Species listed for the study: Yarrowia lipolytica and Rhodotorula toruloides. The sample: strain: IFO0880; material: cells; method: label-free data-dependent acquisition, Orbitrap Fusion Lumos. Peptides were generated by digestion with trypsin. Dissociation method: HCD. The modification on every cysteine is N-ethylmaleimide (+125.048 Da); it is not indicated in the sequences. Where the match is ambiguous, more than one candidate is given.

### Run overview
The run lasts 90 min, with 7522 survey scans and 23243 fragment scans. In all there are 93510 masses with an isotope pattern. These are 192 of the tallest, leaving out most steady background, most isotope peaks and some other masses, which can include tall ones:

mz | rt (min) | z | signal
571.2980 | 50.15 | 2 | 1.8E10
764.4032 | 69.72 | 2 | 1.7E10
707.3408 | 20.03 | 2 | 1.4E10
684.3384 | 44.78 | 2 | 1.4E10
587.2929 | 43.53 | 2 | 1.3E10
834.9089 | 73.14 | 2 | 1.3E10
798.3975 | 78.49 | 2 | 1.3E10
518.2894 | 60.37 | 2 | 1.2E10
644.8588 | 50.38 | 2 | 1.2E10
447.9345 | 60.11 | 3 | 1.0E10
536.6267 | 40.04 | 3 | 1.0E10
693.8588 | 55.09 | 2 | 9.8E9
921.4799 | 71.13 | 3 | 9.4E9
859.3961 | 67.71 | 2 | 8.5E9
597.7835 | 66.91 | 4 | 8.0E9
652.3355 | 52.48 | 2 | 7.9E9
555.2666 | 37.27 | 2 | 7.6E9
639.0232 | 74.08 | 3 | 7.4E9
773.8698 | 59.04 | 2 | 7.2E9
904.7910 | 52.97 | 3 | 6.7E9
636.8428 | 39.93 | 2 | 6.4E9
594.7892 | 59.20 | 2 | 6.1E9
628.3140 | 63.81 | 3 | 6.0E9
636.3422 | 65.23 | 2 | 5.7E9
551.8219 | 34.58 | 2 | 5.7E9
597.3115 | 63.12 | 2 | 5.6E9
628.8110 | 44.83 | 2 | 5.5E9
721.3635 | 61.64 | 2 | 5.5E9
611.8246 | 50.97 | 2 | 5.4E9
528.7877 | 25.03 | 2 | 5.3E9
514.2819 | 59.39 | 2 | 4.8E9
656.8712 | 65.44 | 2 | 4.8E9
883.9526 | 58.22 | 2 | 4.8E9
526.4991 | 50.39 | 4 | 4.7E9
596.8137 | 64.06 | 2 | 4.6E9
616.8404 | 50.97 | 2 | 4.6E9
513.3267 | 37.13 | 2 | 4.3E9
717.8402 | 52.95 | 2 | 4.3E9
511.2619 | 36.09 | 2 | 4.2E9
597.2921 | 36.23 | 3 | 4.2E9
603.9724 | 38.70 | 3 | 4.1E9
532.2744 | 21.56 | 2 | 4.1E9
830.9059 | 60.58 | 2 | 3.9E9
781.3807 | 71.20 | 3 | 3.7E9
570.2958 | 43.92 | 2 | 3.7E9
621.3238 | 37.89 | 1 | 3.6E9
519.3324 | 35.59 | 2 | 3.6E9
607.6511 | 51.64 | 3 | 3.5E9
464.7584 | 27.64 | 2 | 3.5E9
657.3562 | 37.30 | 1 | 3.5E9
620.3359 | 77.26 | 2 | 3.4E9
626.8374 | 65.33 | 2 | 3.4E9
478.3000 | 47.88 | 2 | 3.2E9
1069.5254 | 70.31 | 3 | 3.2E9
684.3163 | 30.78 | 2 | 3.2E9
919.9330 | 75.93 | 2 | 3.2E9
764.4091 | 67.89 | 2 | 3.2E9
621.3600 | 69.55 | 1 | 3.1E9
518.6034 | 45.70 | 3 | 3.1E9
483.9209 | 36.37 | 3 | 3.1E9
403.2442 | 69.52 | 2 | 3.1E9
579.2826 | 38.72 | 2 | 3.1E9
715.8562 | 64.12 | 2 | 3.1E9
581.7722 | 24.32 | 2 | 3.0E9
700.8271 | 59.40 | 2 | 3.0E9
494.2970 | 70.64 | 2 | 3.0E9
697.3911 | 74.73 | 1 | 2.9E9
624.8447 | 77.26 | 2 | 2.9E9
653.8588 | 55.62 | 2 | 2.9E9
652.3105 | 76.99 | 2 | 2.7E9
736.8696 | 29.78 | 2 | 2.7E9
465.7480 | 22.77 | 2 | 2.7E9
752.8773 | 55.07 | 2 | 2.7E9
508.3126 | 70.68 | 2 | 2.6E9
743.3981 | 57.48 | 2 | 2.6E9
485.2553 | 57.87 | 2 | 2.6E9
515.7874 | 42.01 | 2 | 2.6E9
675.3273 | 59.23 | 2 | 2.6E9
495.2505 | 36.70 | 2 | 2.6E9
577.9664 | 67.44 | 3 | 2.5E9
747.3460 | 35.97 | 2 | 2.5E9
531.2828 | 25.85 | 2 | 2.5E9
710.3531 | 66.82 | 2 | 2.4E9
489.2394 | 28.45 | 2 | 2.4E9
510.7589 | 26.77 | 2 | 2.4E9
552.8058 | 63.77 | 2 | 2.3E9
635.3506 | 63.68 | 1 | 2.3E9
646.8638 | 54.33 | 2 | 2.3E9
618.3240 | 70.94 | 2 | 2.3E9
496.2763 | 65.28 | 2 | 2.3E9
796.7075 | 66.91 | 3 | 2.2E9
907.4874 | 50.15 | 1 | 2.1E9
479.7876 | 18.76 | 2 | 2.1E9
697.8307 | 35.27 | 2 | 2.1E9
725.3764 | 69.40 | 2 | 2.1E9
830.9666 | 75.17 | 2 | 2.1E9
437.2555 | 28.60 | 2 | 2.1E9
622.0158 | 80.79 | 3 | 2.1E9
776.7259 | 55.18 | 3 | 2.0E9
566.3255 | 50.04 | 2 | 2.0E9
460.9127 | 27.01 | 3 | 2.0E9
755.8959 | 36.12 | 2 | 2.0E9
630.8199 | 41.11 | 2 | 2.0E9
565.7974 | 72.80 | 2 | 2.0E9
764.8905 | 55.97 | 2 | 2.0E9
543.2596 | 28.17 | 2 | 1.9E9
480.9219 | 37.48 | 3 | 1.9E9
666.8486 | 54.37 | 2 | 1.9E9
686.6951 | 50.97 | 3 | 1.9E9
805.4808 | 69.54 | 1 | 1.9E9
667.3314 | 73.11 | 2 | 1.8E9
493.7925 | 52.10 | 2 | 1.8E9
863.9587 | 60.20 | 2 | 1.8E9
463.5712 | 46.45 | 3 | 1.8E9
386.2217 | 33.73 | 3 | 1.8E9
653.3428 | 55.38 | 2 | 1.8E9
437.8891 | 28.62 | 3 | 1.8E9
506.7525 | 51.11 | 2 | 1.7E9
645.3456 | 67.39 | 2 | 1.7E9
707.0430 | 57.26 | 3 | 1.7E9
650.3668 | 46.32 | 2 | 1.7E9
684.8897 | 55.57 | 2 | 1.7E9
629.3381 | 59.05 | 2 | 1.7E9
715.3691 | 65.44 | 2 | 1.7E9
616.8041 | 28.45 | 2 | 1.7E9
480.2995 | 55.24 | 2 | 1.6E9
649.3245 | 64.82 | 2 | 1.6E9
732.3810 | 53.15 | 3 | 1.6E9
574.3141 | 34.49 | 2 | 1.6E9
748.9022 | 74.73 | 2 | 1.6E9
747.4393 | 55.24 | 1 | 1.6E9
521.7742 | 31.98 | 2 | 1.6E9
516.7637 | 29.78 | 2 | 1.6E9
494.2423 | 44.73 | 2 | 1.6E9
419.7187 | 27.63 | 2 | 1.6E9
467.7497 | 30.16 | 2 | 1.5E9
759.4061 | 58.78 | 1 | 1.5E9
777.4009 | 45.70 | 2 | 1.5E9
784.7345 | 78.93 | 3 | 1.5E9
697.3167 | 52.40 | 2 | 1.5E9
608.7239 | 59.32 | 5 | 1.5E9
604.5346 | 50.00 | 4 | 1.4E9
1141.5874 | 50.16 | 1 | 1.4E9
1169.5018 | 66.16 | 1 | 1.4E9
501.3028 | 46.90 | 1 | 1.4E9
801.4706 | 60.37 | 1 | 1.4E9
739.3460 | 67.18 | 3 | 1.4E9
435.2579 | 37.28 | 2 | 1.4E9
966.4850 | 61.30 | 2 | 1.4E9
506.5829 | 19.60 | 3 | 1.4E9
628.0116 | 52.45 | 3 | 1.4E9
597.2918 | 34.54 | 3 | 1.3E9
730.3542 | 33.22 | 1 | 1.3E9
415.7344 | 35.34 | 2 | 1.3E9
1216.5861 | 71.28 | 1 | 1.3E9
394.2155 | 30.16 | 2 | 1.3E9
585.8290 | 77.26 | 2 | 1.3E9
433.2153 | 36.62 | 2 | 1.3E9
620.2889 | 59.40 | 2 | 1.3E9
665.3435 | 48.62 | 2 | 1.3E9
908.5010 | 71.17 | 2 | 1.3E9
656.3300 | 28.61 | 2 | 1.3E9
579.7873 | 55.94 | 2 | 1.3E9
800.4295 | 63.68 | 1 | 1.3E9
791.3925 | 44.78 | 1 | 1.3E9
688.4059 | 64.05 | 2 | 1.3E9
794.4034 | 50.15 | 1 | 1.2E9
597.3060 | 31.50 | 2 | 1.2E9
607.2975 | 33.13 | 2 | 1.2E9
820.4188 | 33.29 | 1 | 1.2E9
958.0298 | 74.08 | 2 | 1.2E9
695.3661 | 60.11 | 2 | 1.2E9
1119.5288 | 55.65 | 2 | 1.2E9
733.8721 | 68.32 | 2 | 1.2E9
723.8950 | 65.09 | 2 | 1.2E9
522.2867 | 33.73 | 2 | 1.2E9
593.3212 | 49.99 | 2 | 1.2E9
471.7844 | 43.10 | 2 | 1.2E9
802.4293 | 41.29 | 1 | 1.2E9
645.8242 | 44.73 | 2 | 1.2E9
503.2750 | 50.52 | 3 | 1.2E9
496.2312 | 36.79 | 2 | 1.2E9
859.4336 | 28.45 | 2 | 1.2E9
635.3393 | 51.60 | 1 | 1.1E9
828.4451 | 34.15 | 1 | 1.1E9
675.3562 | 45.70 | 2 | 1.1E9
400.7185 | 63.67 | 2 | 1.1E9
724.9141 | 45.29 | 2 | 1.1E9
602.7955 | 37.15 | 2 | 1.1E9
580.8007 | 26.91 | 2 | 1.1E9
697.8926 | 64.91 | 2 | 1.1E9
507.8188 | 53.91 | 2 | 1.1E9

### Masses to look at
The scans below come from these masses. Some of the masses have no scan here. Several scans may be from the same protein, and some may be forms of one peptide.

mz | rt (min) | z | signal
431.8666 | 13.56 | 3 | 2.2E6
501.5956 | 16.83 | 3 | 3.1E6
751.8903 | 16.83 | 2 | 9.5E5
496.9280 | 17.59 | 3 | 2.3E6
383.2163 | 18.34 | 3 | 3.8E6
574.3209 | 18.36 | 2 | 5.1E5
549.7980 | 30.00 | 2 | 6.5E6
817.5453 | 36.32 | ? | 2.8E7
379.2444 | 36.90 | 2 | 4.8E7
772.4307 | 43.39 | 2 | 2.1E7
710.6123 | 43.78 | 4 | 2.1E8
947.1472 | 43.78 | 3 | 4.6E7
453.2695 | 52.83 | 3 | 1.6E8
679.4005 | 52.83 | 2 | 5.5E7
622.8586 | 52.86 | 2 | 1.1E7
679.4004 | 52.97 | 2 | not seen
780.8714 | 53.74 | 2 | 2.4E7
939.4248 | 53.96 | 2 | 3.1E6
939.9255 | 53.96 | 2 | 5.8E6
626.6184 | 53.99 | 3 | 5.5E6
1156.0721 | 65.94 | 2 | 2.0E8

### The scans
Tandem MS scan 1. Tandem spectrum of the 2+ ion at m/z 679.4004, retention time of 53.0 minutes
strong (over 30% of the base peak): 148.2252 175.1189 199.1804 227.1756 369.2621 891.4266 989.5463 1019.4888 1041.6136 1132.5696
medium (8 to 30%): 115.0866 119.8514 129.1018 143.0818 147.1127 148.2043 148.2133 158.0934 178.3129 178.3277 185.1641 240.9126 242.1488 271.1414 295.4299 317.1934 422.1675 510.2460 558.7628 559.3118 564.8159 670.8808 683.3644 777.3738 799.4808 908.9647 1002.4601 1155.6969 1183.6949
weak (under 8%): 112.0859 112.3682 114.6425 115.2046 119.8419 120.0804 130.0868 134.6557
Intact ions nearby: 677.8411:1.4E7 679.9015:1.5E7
Fragment assignments: {"imm R-17": 112.0859, "y1-17": 158.0934, "y1": 175.1189, "a2": 185.1641, "y3": 317.1934, "b3": 369.2621, "y5": 559.3118, "y10-17(2+)": 564.8159, "p-17(2+)": 670.8808, "b7": 799.4808, "y9": 989.5463, "b9": 1041.6136, "a11": 1155.6969, "b11": 1183.6949}
Interpretation: LVRPYGILEAAR (0.90)

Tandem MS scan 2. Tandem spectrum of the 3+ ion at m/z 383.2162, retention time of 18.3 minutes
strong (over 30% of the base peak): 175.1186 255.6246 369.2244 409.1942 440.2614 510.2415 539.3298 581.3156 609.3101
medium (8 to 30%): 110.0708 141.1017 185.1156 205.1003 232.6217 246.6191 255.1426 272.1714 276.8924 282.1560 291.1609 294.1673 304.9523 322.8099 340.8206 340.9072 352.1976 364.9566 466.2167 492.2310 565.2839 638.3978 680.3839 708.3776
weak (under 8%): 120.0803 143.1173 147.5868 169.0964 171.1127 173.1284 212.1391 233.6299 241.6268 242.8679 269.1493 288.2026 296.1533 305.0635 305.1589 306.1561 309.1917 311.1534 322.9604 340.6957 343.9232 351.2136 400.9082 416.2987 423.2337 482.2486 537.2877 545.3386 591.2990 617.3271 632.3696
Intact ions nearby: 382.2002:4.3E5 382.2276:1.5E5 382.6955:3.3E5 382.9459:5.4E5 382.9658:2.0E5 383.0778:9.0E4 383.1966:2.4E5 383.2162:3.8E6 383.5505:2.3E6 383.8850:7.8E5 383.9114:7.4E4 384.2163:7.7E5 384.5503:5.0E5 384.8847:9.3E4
Fragment assignments: {"imm H": 110.0708, "internal-AP-28": 141.1017, "internal-VA-28": 143.1173, "b2(2+)": 147.5868, "internal-AP": 169.0964, "internal-VA": 171.1127, "y1": 175.1186, "y3(2+)": 185.1156, "b3(2+)": 205.1003, "b4-18(2+)": 246.6191, "y2-17": 255.1426, "b4(2+)": 255.6246, "y2": 272.1714, "b2": 294.1673, "b5-18(2+)": 296.1533, "b5(2+)": 305.1589, "y3-18": 351.2136, "y3-17": 352.1976, "y3": 369.2244, "b3": 409.1942, "y4-17": 423.2337, "y4": 440.2614, "a4": 482.2486, "b4-18": 492.2310, "b4": 510.2415, "y5": 539.3298, "a5": 581.3156, "b5-18": 591.2990, "b5": 609.3101, "y6": 638.3978, "a6": 680.3839, "b6": 708.3776}
Interpretation: RHDTVVAPPR (0.99)

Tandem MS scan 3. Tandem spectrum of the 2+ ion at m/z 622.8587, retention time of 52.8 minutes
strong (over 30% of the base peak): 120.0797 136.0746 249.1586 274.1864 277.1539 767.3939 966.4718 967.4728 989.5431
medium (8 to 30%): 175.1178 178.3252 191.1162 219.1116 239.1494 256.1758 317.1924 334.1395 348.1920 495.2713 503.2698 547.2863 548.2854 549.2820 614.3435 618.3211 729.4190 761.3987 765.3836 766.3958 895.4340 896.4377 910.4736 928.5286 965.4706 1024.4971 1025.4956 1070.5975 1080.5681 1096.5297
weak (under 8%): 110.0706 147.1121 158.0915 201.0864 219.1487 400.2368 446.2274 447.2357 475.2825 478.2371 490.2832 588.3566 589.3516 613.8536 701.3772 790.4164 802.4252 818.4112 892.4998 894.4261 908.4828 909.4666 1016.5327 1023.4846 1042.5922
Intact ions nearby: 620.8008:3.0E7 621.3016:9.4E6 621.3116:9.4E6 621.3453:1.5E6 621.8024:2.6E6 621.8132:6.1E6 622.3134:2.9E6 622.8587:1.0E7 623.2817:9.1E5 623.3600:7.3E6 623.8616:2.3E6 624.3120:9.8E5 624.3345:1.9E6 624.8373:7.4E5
Compared with scan 1, this peptide measures about 113.08 Da lighter. The peaks in common include scan 1's y1, y3 and y9. Shifted by that mass: that scan's b3 to 256.1758 (b2 here), b9 to 928.5286 (b8 here), b11 to 1070.5975 (b10 here), y5 to 446.2274 (y4 here).
Fragment assignments: {"imm Y": 136.0746, "y1-17": 158.0915, "y1": 175.1178, "b2-17": 239.1494, "b2": 256.1758, "y3": 317.1924, "y4": 446.2274, "y9(2+)": 495.2713, "p-18(2+)": 613.8536, "p-17(2+)": 614.3435, "y7": 729.4190, "y8": 892.4998, "b8": 928.5286, "y9": 989.5431, "b10": 1070.5975}
Interpretation: VRPYGILEAAR (0.99)

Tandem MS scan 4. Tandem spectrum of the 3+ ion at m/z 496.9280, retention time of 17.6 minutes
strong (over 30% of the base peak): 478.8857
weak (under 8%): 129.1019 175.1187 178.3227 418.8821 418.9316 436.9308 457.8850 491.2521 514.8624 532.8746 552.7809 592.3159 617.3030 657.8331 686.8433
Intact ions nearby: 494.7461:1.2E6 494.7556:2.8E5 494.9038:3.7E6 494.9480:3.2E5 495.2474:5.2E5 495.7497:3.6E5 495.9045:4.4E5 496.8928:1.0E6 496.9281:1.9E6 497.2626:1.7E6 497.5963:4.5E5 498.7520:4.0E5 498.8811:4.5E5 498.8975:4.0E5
Fragment assignments: {"y1": 175.1187, "p-17(3+)": 491.2521, "y10(2+)": 552.7809, "b11(2+)": 592.3159, "y11(2+)": 617.3030, "b12(2+)": 657.8331, "y12-17(2+)": 686.8433}
Interpretation: VRESGLRGEQAMR (0.90)

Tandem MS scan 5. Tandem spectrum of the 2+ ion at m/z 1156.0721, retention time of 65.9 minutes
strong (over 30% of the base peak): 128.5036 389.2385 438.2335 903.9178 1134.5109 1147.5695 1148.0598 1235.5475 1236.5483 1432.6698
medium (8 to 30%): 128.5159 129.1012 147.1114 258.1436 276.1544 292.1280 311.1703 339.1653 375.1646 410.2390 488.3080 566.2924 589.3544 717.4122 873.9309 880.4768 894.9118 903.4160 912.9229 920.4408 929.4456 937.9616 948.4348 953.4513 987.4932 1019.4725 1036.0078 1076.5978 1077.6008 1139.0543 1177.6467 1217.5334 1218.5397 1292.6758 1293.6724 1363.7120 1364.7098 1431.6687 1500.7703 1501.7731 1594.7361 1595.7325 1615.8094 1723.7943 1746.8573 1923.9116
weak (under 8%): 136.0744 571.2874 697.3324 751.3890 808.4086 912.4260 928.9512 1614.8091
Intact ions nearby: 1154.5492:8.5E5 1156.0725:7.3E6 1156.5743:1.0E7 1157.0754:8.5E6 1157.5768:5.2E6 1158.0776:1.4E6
Fragment assignments: {"y1-18": 129.1012, "imm Y": 136.0744, "y1": 147.1114, "y2-18": 258.1436, "y2": 276.1544, "internal-YQ": 292.1280, "a3": 311.1703, "b3": 339.1653, "y3": 389.2385, "a4": 410.2390, "b4": 438.2335, "y4": 488.3080, "b5": 566.2924, "y5": 589.3544, "b6": 697.3324, "y6": 717.4122, "y7": 880.4768, "b16-18(2+)": 903.4160, "b16(2+)": 912.4260, "a8": 920.4408, "y16-17(2+)": 928.9512, "y16-17(2+) iso1": 929.4456, "b8": 948.4348, "b17-17(2+)": 953.4513, "b9": 1019.4725, "y9": 1076.5978, "y9 iso1": 1077.6008, "p-17(2+)": 1147.5695, "y10": 1177.6467, "b11-18": 1217.5334, "b11-18 iso1": 1218.5397, "b11": 1235.5475, "b11 iso1": 1236.5483, "y11": 1292.6758, "y11 iso1": 1293.6724, "y12": 1363.7120, "y12 iso1": 1364.7098, "b13": 1431.6687, "b13 iso1": 1432.6698, "y13": 1500.7703, "b14": 1594.7361, "y14": 1614.8091}
Interpretation: (-17.03)-QNIVQMNHADTPVYQTVIEK (0.99)

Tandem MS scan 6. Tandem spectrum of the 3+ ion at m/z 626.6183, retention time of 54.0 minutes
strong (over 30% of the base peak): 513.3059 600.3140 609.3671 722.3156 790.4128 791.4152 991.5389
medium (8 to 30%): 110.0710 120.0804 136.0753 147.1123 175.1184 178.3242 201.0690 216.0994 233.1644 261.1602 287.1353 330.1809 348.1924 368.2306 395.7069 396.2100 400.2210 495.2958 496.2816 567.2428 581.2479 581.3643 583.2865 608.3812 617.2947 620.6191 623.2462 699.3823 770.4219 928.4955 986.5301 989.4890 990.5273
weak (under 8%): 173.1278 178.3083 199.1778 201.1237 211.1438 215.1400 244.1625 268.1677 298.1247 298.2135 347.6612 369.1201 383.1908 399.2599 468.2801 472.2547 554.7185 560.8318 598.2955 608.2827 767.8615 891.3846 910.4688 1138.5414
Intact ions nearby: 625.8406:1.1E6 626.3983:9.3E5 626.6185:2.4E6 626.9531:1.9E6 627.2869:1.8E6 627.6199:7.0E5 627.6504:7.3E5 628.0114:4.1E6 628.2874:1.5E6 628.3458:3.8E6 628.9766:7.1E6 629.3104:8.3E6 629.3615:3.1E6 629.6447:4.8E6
Fragment assignments: {"imm H": 110.0710, "y1": 147.1123, "y2": 244.1625, "internal-TAVQ": 400.2210, "y4": 472.2547, "b8(2+)": 554.7185, "b9-18(2+)": 581.2479, "y5-17": 583.2865, "y5": 600.3140, "p-18(3+)": 620.6191, "b4": 623.2462, "y6": 699.3823, "b5": 722.3156, "y7": 770.4219, "y9-18": 910.4688, "y9": 928.4955, "y10-18": 1138.5414}
Interpretation: HACWVCGTAVQNNPK (0.99)

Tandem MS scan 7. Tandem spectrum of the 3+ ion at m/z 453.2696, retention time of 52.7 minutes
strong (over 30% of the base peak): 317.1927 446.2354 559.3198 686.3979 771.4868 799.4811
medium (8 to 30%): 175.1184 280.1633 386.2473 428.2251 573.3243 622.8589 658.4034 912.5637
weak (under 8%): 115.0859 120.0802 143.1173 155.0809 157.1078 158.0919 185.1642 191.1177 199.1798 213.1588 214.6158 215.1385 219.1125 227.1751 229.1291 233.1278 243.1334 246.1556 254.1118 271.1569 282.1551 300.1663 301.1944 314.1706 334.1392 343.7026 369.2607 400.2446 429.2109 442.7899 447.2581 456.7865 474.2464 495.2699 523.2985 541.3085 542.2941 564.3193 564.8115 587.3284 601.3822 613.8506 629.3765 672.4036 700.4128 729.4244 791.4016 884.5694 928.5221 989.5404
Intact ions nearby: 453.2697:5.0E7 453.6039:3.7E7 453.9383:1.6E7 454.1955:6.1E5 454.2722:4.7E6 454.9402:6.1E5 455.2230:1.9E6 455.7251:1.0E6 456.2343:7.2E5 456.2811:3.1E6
Same neutral mass as scan 1, at another charge and at about the same time. Recurring here: scan 1's b3, b7, y1, y3, y5 and y9.
Fragment assignments: {"y1-18": 157.1078, "y1-17": 158.0919, "y1": 175.1184, "a2": 185.1642, "internal-IL-28": 199.1798, "b2": 213.1588, "y4-18(2+)": 214.6158, "internal-LE-28": 215.1385, "internal-IL": 227.1751, "y2-17": 229.1291, "internal-LE": 243.1334, "y2": 246.1556, "y5-18(2+)": 271.1569, "y5(2+)": 280.1633, "y3-17": 300.1663, "internal-LEA": 314.1706, "y3": 317.1927, "b6(2+)": 343.7026, "b3": 369.2607, "b7(2+)": 400.2446, "y4-18": 428.2251, "y4-17": 429.2109, "y4": 446.2354, "internal-YGIL": 447.2581, "b8(2+)": 456.7865, "internal-RPYG": 474.2464, "y9(2+)": 495.2699, "y5-18": 541.3085, "y5-17": 542.2941, "y5": 559.3198, "y10-18(2+)": 564.3193, "y10-17(2+)": 564.8115, "y10(2+)": 573.3243, "a5": 601.3822, "y11-18(2+)": 613.8506, "y11(2+)": 622.8589, "b5": 629.3765, "a6": 658.4034, "y6": 672.4036, "b6": 686.3979, "y7": 729.4244, "a7": 771.4868, "b7": 799.4811, "a8": 884.5694, "b8": 912.5637, "y9": 989.5404}
Interpretation: LVRPYGILEAAR (0.99)

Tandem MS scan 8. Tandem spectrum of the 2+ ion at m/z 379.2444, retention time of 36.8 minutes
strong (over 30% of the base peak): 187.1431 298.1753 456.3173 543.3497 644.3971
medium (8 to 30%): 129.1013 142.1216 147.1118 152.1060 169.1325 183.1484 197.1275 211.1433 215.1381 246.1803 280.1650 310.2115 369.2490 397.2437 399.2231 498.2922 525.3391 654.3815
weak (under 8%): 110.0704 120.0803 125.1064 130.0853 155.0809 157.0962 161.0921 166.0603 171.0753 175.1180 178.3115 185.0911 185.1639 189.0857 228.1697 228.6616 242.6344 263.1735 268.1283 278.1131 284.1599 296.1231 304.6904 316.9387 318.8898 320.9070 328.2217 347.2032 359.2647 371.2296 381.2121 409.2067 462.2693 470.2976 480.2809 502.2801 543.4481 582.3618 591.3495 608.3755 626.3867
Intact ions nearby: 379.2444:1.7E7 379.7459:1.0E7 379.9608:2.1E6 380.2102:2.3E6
Fragment assignments: {"y1-18": 129.1013, "y1-17": 130.0853, "y1": 147.1118, "internal-SP-28": 157.0962, "internal-TS-28": 161.0921, "internal-TS-18": 171.0753, "internal-PL-28": 183.1484, "internal-SP": 185.0911, "a2": 187.1431, "internal-TS": 189.0857, "b2-18": 197.1275, "internal-PL": 211.1433, "b2": 215.1381, "y2-18": 228.1697, "y4(2+)": 228.6616, "y2": 246.1803, "y5-18(2+)": 263.1735, "internal-SPL-18": 280.1650, "b3-18": 284.1599, "internal-SPL": 298.1753, "internal-PLV": 310.2115, "y3": 359.2647, "a4": 371.2296, "b4-18": 381.2121, "internal-SPLV": 397.2437, "b4": 399.2231, "y4": 456.3173, "y5-18": 525.3391, "y5": 543.3497, "y6-18": 626.3867, "y6": 644.3971}
Interpretation: LTSPLVK (0.99)

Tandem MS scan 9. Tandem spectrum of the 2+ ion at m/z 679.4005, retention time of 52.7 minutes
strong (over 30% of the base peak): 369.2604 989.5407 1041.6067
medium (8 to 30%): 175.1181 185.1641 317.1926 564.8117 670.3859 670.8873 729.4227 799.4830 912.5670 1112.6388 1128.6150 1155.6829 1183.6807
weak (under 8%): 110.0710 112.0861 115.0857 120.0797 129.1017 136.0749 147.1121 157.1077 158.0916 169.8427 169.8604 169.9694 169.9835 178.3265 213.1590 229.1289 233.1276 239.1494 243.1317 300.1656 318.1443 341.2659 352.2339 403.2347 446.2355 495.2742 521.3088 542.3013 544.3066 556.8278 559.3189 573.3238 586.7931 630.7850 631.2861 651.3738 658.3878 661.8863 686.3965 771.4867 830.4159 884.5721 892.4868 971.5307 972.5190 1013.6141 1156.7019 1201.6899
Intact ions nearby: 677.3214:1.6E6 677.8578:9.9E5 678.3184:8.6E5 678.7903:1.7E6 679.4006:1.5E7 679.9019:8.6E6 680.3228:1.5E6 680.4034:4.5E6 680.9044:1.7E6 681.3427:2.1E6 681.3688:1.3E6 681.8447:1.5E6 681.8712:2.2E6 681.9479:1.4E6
Same precursor as scan 1 and at about the same time. The peaks in common include that scan's b3, b7, b9, b11, y1, y3, y5 and y9.
Fragment assignments: {"imm R-17": 112.0861, "imm Y": 136.0749, "y1-18": 157.1077, "y1-17": 158.0916, "y1": 175.1181, "a2": 185.1641, "b2": 213.1590, "y2-17": 229.1289, "internal-LE": 243.1317, "y3-17": 300.1656, "y3": 317.1926, "internal-PYG": 318.1443, "a3": 341.2659, "b3-17": 352.2339, "b3": 369.2604, "y4": 446.2355, "y9(2+)": 495.2742, "b9(2+)": 521.3088, "b10(2+)": 556.8278, "y5": 559.3189, "y10-17(2+)": 564.8117, "y10(2+)": 573.3238, "p-17(2+)": 670.8873, "b6": 686.3965, "y7": 729.4227, "a7": 771.4867, "b7": 799.4830, "a8": 884.5721, "y8": 892.4868, "b8": 912.5670, "y9-18": 971.5307, "y9-17": 972.5190, "y9": 989.5407, "a9": 1013.6141, "b9": 1041.6067, "b10": 1112.6388, "y10-17": 1128.6150, "a11": 1155.6829, "b11": 1183.6807}
Interpretation: LVRPYGILEAAR (0.99)

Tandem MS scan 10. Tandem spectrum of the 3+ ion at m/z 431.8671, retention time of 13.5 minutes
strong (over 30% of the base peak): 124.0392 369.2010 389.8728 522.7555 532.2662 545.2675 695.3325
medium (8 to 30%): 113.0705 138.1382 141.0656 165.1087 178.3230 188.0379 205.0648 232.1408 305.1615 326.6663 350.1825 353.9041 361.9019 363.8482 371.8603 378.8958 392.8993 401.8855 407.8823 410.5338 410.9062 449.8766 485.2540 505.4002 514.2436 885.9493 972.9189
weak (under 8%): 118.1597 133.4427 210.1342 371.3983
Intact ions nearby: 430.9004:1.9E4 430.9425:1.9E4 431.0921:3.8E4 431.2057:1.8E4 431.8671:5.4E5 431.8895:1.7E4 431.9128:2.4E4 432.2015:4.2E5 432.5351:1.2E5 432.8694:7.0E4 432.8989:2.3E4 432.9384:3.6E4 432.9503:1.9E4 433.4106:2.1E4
Fragment assignments: none
Interpretation: unassigned

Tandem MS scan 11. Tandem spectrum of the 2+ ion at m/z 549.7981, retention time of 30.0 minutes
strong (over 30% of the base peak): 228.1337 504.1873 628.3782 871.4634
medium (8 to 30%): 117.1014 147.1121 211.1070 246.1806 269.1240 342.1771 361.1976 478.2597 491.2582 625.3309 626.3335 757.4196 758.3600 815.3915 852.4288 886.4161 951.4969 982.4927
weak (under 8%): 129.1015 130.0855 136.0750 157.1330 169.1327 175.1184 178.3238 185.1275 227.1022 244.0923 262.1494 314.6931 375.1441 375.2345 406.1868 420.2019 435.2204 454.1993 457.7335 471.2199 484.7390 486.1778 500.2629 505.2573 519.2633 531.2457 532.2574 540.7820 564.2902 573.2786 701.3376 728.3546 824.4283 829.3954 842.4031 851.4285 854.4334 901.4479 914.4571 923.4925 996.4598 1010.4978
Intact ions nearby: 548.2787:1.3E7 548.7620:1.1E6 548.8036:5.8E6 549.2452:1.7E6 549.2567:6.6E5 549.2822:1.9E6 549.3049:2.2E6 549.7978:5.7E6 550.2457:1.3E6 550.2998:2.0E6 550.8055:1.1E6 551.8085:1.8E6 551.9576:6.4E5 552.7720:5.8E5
Fragment assignments: {"y1": 175.1184, "b2-17": 211.1070, "internal-EP": 227.1022, "b2": 228.1337, "internal-NE": 244.0923, "y2": 262.1494, "y6(2+)": 314.6931, "b3": 342.1771, "y3": 375.2345, "b4": 471.2199, "y9-18(2+)": 491.2582, "y9(2+)": 500.2629, "y6": 628.3782, "y7": 757.4196, "y8-17": 854.4334, "y8": 871.4634, "y9-17": 982.4927}
Interpretation: VQNEPGVLSR (0.99)

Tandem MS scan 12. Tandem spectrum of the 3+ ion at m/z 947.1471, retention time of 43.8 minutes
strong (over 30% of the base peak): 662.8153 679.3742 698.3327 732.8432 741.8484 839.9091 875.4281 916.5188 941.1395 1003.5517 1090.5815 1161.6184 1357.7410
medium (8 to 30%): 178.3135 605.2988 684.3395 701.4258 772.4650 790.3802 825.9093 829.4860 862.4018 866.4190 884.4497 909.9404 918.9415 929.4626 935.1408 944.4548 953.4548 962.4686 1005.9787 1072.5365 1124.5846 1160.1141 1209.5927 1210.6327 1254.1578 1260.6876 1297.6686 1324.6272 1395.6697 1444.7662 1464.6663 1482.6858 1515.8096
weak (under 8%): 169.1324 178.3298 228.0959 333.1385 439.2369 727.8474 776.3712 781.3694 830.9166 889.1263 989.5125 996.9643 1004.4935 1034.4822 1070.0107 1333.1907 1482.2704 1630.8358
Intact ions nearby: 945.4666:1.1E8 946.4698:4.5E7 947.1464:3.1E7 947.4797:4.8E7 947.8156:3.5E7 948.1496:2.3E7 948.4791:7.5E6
Fragment assignments: {"b3-18": 228.0959, "b4": 333.1385, "internal-ANRP": 439.2369, "b12(2+)": 605.2988, "b13(2+)": 662.8153, "y14(2+)": 679.3742, "b14(2+)": 698.3327, "y6": 701.4258, "b15-18(2+)": 732.8432, "b15(2+)": 741.8484, "y7": 772.4650, "b16-18(2+)": 781.3694, "b16(2+)": 790.3802, "y8": 829.4860, "b17(2+)": 839.9091, "b9": 862.4018, "b18-18(2+)": 866.4190, "b18(2+)": 875.4281, "y18(2+)": 884.4497, "y27(3+)": 889.1263, "b19-18(2+)": 909.9404, "y9": 916.5188, "b19(2+)": 918.9415, "p-18(3+)": 941.1395, "b20-18(2+)": 953.4548, "b20(2+)": 962.4686, "y20(2+)": 989.5125, "b21-18(2+)": 996.9643, "y10": 1003.5517, "b21(2+)": 1005.9787, "b22(2+)": 1034.4822, "b23(2+)": 1070.0107, "b11": 1072.5365, "y11": 1090.5815, "y22(2+)": 1124.5846, "y23(2+)": 1160.1141, "y12": 1161.6184, "b12": 1209.5927, "y24(2+)": 1210.6327, "y25(2+)": 1254.1578, "y13": 1260.6876, "y26(2+)": 1297.6686, "b13": 1324.6272, "y27(2+)": 1333.1907, "y14": 1357.7410, "b14": 1395.6697, "y15": 1444.7662, "b15-18": 1464.6663, "b15": 1482.6858, "y16": 1515.8096, "y17": 1630.8358}
Interpretation: SSASSTANRPIHDASPVASSSGAAQTILR (0.99)

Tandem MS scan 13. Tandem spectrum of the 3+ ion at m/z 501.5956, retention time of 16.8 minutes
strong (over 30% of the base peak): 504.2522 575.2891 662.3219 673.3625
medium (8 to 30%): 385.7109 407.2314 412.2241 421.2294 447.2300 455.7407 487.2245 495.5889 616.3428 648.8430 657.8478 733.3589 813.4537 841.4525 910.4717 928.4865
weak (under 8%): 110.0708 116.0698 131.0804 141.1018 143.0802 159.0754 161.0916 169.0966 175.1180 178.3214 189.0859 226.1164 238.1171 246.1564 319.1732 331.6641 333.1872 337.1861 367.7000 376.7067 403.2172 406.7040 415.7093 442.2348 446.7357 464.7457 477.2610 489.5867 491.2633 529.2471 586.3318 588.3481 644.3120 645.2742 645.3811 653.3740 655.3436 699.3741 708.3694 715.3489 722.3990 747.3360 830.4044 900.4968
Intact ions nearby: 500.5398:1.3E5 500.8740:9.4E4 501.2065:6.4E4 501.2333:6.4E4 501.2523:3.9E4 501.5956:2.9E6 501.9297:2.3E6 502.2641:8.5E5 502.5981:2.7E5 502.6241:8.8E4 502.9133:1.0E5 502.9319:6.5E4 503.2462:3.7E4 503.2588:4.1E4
Fragment assignments: {"internal-SA-28": 131.0804, "internal-PA-28": 141.1018, "internal-SA": 159.0754, "a2": 161.0916, "internal-PA": 169.0966, "y1": 175.1180, "b2": 189.0859, "internal-AGP": 226.1164, "y2": 246.1564, "y7(2+)": 331.6641, "y3": 333.1872, "b7(2+)": 337.1861, "b8-18(2+)": 376.7067, "b8(2+)": 385.7109, "y9-18(2+)": 406.7040, "b9-18(2+)": 412.2241, "y9(2+)": 415.7093, "b9(2+)": 421.2294, "y4": 447.2300, "b10-18(2+)": 455.7407, "b10(2+)": 464.7457, "y5-17": 487.2245, "b11-18(2+)": 491.2633, "p-18(3+)": 495.5889, "y5": 504.2522, "y6": 575.2891, "a6": 588.3481, "b6": 616.3428, "y7-18": 644.3120, "y14-18(2+)": 648.8430, "y14(2+)": 657.8478, "y7": 662.3219, "b7": 673.3625, "y15(2+)": 708.3694, "y8-18": 715.3489, "y8": 733.3589, "a9": 813.4537, "y9": 830.4044, "b9": 841.4525, "b10-18": 910.4717, "b10": 928.4865}
Interpretation: STLRSAGPASAGNSAR (0.99)

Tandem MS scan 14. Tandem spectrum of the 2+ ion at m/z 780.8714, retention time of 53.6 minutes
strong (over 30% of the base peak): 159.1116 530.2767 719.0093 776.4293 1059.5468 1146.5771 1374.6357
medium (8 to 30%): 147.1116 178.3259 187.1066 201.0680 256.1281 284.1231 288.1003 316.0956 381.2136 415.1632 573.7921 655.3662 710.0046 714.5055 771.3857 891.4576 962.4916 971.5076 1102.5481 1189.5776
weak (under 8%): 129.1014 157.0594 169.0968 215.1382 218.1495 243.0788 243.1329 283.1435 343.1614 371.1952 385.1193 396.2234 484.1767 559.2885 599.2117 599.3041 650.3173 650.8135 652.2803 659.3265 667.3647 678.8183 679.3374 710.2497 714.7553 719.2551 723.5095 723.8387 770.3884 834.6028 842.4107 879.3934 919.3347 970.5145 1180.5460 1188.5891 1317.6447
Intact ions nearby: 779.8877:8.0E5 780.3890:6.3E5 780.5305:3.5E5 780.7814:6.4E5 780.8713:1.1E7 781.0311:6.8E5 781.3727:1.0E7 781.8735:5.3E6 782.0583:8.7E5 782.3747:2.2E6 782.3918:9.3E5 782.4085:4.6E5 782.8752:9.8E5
Fragment assignments: {"y1-18": 129.1014, "y1": 147.1116, "a2": 159.1116, "b2-18": 169.0968, "b2": 187.1066, "y2": 218.1495, "internal-SPA": 256.1281, "internal-PAD": 284.1231, "internal-CS-28": 288.1003, "internal-CS": 316.0956, "y3": 381.2136, "internal-PNAL": 396.2234, "b3": 415.1632, "y10(2+)": 530.2767, "internal-PNALY": 559.2885, "y11(2+)": 573.7921, "b6-18": 652.2803, "y12-18(2+)": 678.8183, "y7": 776.4293, "y8": 891.4576, "y9": 962.4916, "y10": 1059.5468, "y11": 1146.5771, "y12": 1374.6357}
Interpretation: SVCSPADPNALYAK (0.99)
Probable second peptide in the scan: IEQSMSLDPHFVR (2+, m/z 779.89): b2 243.1329, b3 371.1952, y5 655.3662, y6 770.3884, y8 970.5145, y10 1188.5891

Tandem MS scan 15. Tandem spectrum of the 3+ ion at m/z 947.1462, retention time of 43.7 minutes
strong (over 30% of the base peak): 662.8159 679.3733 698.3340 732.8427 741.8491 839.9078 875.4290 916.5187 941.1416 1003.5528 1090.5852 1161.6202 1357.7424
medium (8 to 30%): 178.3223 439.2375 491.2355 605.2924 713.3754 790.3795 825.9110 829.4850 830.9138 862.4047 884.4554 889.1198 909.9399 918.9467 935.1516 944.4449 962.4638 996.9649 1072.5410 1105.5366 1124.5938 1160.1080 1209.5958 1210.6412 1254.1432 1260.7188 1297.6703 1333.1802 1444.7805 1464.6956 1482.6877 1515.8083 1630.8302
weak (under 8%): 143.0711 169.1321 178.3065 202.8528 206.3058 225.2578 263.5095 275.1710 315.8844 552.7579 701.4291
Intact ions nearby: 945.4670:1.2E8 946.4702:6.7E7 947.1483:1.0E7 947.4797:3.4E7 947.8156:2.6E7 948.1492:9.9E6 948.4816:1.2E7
Same precursor as scan 12 and at about the same time. Shared peaks include that scan's y16, y17, y18(2+), y22(2+), y23(2+), y24(2+), y25(2+) and y26(2+).
Fragment assignments: {"internal-ANRP": 439.2375, "b12(2+)": 605.2924, "b13(2+)": 662.8159, "y14(2+)": 679.3733, "b14(2+)": 698.3340, "y6": 701.4291, "b15-18(2+)": 732.8427, "b15(2+)": 741.8491, "b16(2+)": 790.3795, "y8": 829.4850, "b17-18(2+)": 830.9138, "b17(2+)": 839.9078, "b9": 862.4047, "b18(2+)": 875.4290, "y18(2+)": 884.4554, "b19-18(2+)": 909.9399, "y9": 916.5187, "b19(2+)": 918.9467, "p-18(3+)": 941.1416, "b20(2+)": 962.4638, "b21-18(2+)": 996.9649, "y10": 1003.5528, "b11": 1072.5410, "y11": 1090.5852, "b24(2+)": 1105.5366, "y22(2+)": 1124.5938, "y23(2+)": 1160.1080, "y12": 1161.6202, "b12": 1209.5958, "y24(2+)": 1210.6412, "y25(2+)": 1254.1432, "y26(2+)": 1297.6703, "b28(2+)": 1333.1802, "y14": 1357.7424, "y15": 1444.7805, "b15-18": 1464.6956, "b15": 1482.6877, "y16": 1515.8083, "y17": 1630.8302}
Interpretation: SSASSTANRPIHDASPVASSSGAAQTILR (0.99)

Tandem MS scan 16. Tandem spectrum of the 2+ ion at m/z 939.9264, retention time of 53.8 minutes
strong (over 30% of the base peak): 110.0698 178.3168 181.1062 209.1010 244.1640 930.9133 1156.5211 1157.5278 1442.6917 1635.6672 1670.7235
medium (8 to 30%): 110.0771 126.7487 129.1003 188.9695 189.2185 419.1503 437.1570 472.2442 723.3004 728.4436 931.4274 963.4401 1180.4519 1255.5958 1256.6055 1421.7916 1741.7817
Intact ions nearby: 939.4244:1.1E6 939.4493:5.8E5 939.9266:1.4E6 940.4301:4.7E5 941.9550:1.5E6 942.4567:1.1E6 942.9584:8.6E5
Fragment assignments: {"imm H": 110.0698, "y1-18": 129.1003, "a2": 181.1062, "b2": 209.1010, "y2": 244.1640, "b3-18": 419.1503, "b3": 437.1570, "y4": 472.2442, "p-17(2+)": 930.9133, "y10": 1156.5211, "y10 iso1": 1157.5278, "y11": 1255.5958, "y11 iso1": 1256.6055}
Interpretation: HACWVCGTAVQNNPK as its M+1 isotope (0.90)

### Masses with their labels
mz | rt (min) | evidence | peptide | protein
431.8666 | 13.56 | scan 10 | no label | -
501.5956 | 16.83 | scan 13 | STLRSAGPASAGNSAR | Eukaryotic translation initiation factor 3 subunit E (A0A0K3CI66)
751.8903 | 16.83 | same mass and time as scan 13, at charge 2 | STLRSAGPASAGNSAR | Eukaryotic translation initiation factor 3 subunit E (A0A0K3CI66)
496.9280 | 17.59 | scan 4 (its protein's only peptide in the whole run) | VRESGLRGEQAMR | Ubiquinone biosynthesis protein (A0A0K3CKD1) (rests on one peptide)
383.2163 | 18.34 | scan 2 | RHDTVVAPPR | Eukaryotic translation initiation factor 3 subunit E (A0A0K3CI66)
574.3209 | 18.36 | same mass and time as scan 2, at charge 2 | RHDTVVAPPR | Eukaryotic translation initiation factor 3 subunit E (A0A0K3CI66)
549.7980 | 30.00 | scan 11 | VQNEPGVLSR | Small subunit of acetolactate synthase-domain containing protein (A0A0K3CMP7)
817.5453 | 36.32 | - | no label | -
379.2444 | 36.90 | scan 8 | LTSPLVK | Eukaryotic translation initiation factor 3 subunit E (A0A0K3CI66)
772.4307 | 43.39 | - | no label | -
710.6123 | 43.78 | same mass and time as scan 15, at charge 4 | SSASSTANRPIHDASPVASSSGAAQTILR | non-specific serine/threonine protein kinase (A0A0K3CTD7)
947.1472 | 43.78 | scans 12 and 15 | SSASSTANRPIHDASPVASSSGAAQTILR | non-specific serine/threonine protein kinase (A0A0K3CTD7)
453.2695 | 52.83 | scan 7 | LVRPYGILEAAR | Small subunit of acetolactate synthase-domain containing protein (A0A0K3CMP7)
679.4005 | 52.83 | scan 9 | LVRPYGILEAAR | Small subunit of acetolactate synthase-domain containing protein (A0A0K3CMP7)
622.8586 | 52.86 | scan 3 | VRPYGILEAAR | Small subunit of acetolactate synthase-domain containing protein (A0A0K3CMP7)
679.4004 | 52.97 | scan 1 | LVRPYGILEAAR | Small subunit of acetolactate synthase-domain containing protein (A0A0K3CMP7)
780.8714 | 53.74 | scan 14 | SVCSPADPNALYAK | non-specific serine/threonine protein kinase (A0A0K3CTD7)
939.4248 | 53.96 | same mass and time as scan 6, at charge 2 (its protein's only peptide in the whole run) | HACWVCGTAVQNNPK | RHTO0S03e03642g1_1 (A0A061ARX0) (rests on one peptide)
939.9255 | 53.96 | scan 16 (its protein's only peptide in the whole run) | HACWVCGTAVQNNPK as its M+1 isotope | RHTO0S03e03642g1_1 (A0A061ARX0) (rests on one peptide)
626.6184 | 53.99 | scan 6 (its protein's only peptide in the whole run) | HACWVCGTAVQNNPK | RHTO0S03e03642g1_1 (A0A061ARX0) (rests on one peptide)
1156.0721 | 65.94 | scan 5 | (-17.03)-QNIVQMNHADTPVYQTVIEK | Eukaryotic translation initiation factor 3 subunit E (A0A0K3CI66)

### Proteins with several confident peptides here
- Scans 1, 3, 7, 9 and 11: 3 peptides of Small subunit of acetolactate synthase-domain containing protein (FGENESH: predicted gene_11.97, A0A0K3CMP7). These scans cover residues 114-123 and 307-318 of its 357 residues.
- Scans 2, 5, 8 and 13: 4 peptides of Eukaryotic translation initiation factor 3 subunit E (FGENESH: predicted gene_5.312, A0A0K3CI66). These scans cover residues 577-586, 627-633, 1071-1086 and 1206-1225 of its 1306 residues.
- Scans 12, 14 and 15: 2 peptides of non-specific serine/threonine protein kinase (FGENESH: predicted gene_13.177, A0A0K3CTD7). These scans cover residues 55-83 and 487-500 of its 770 residues.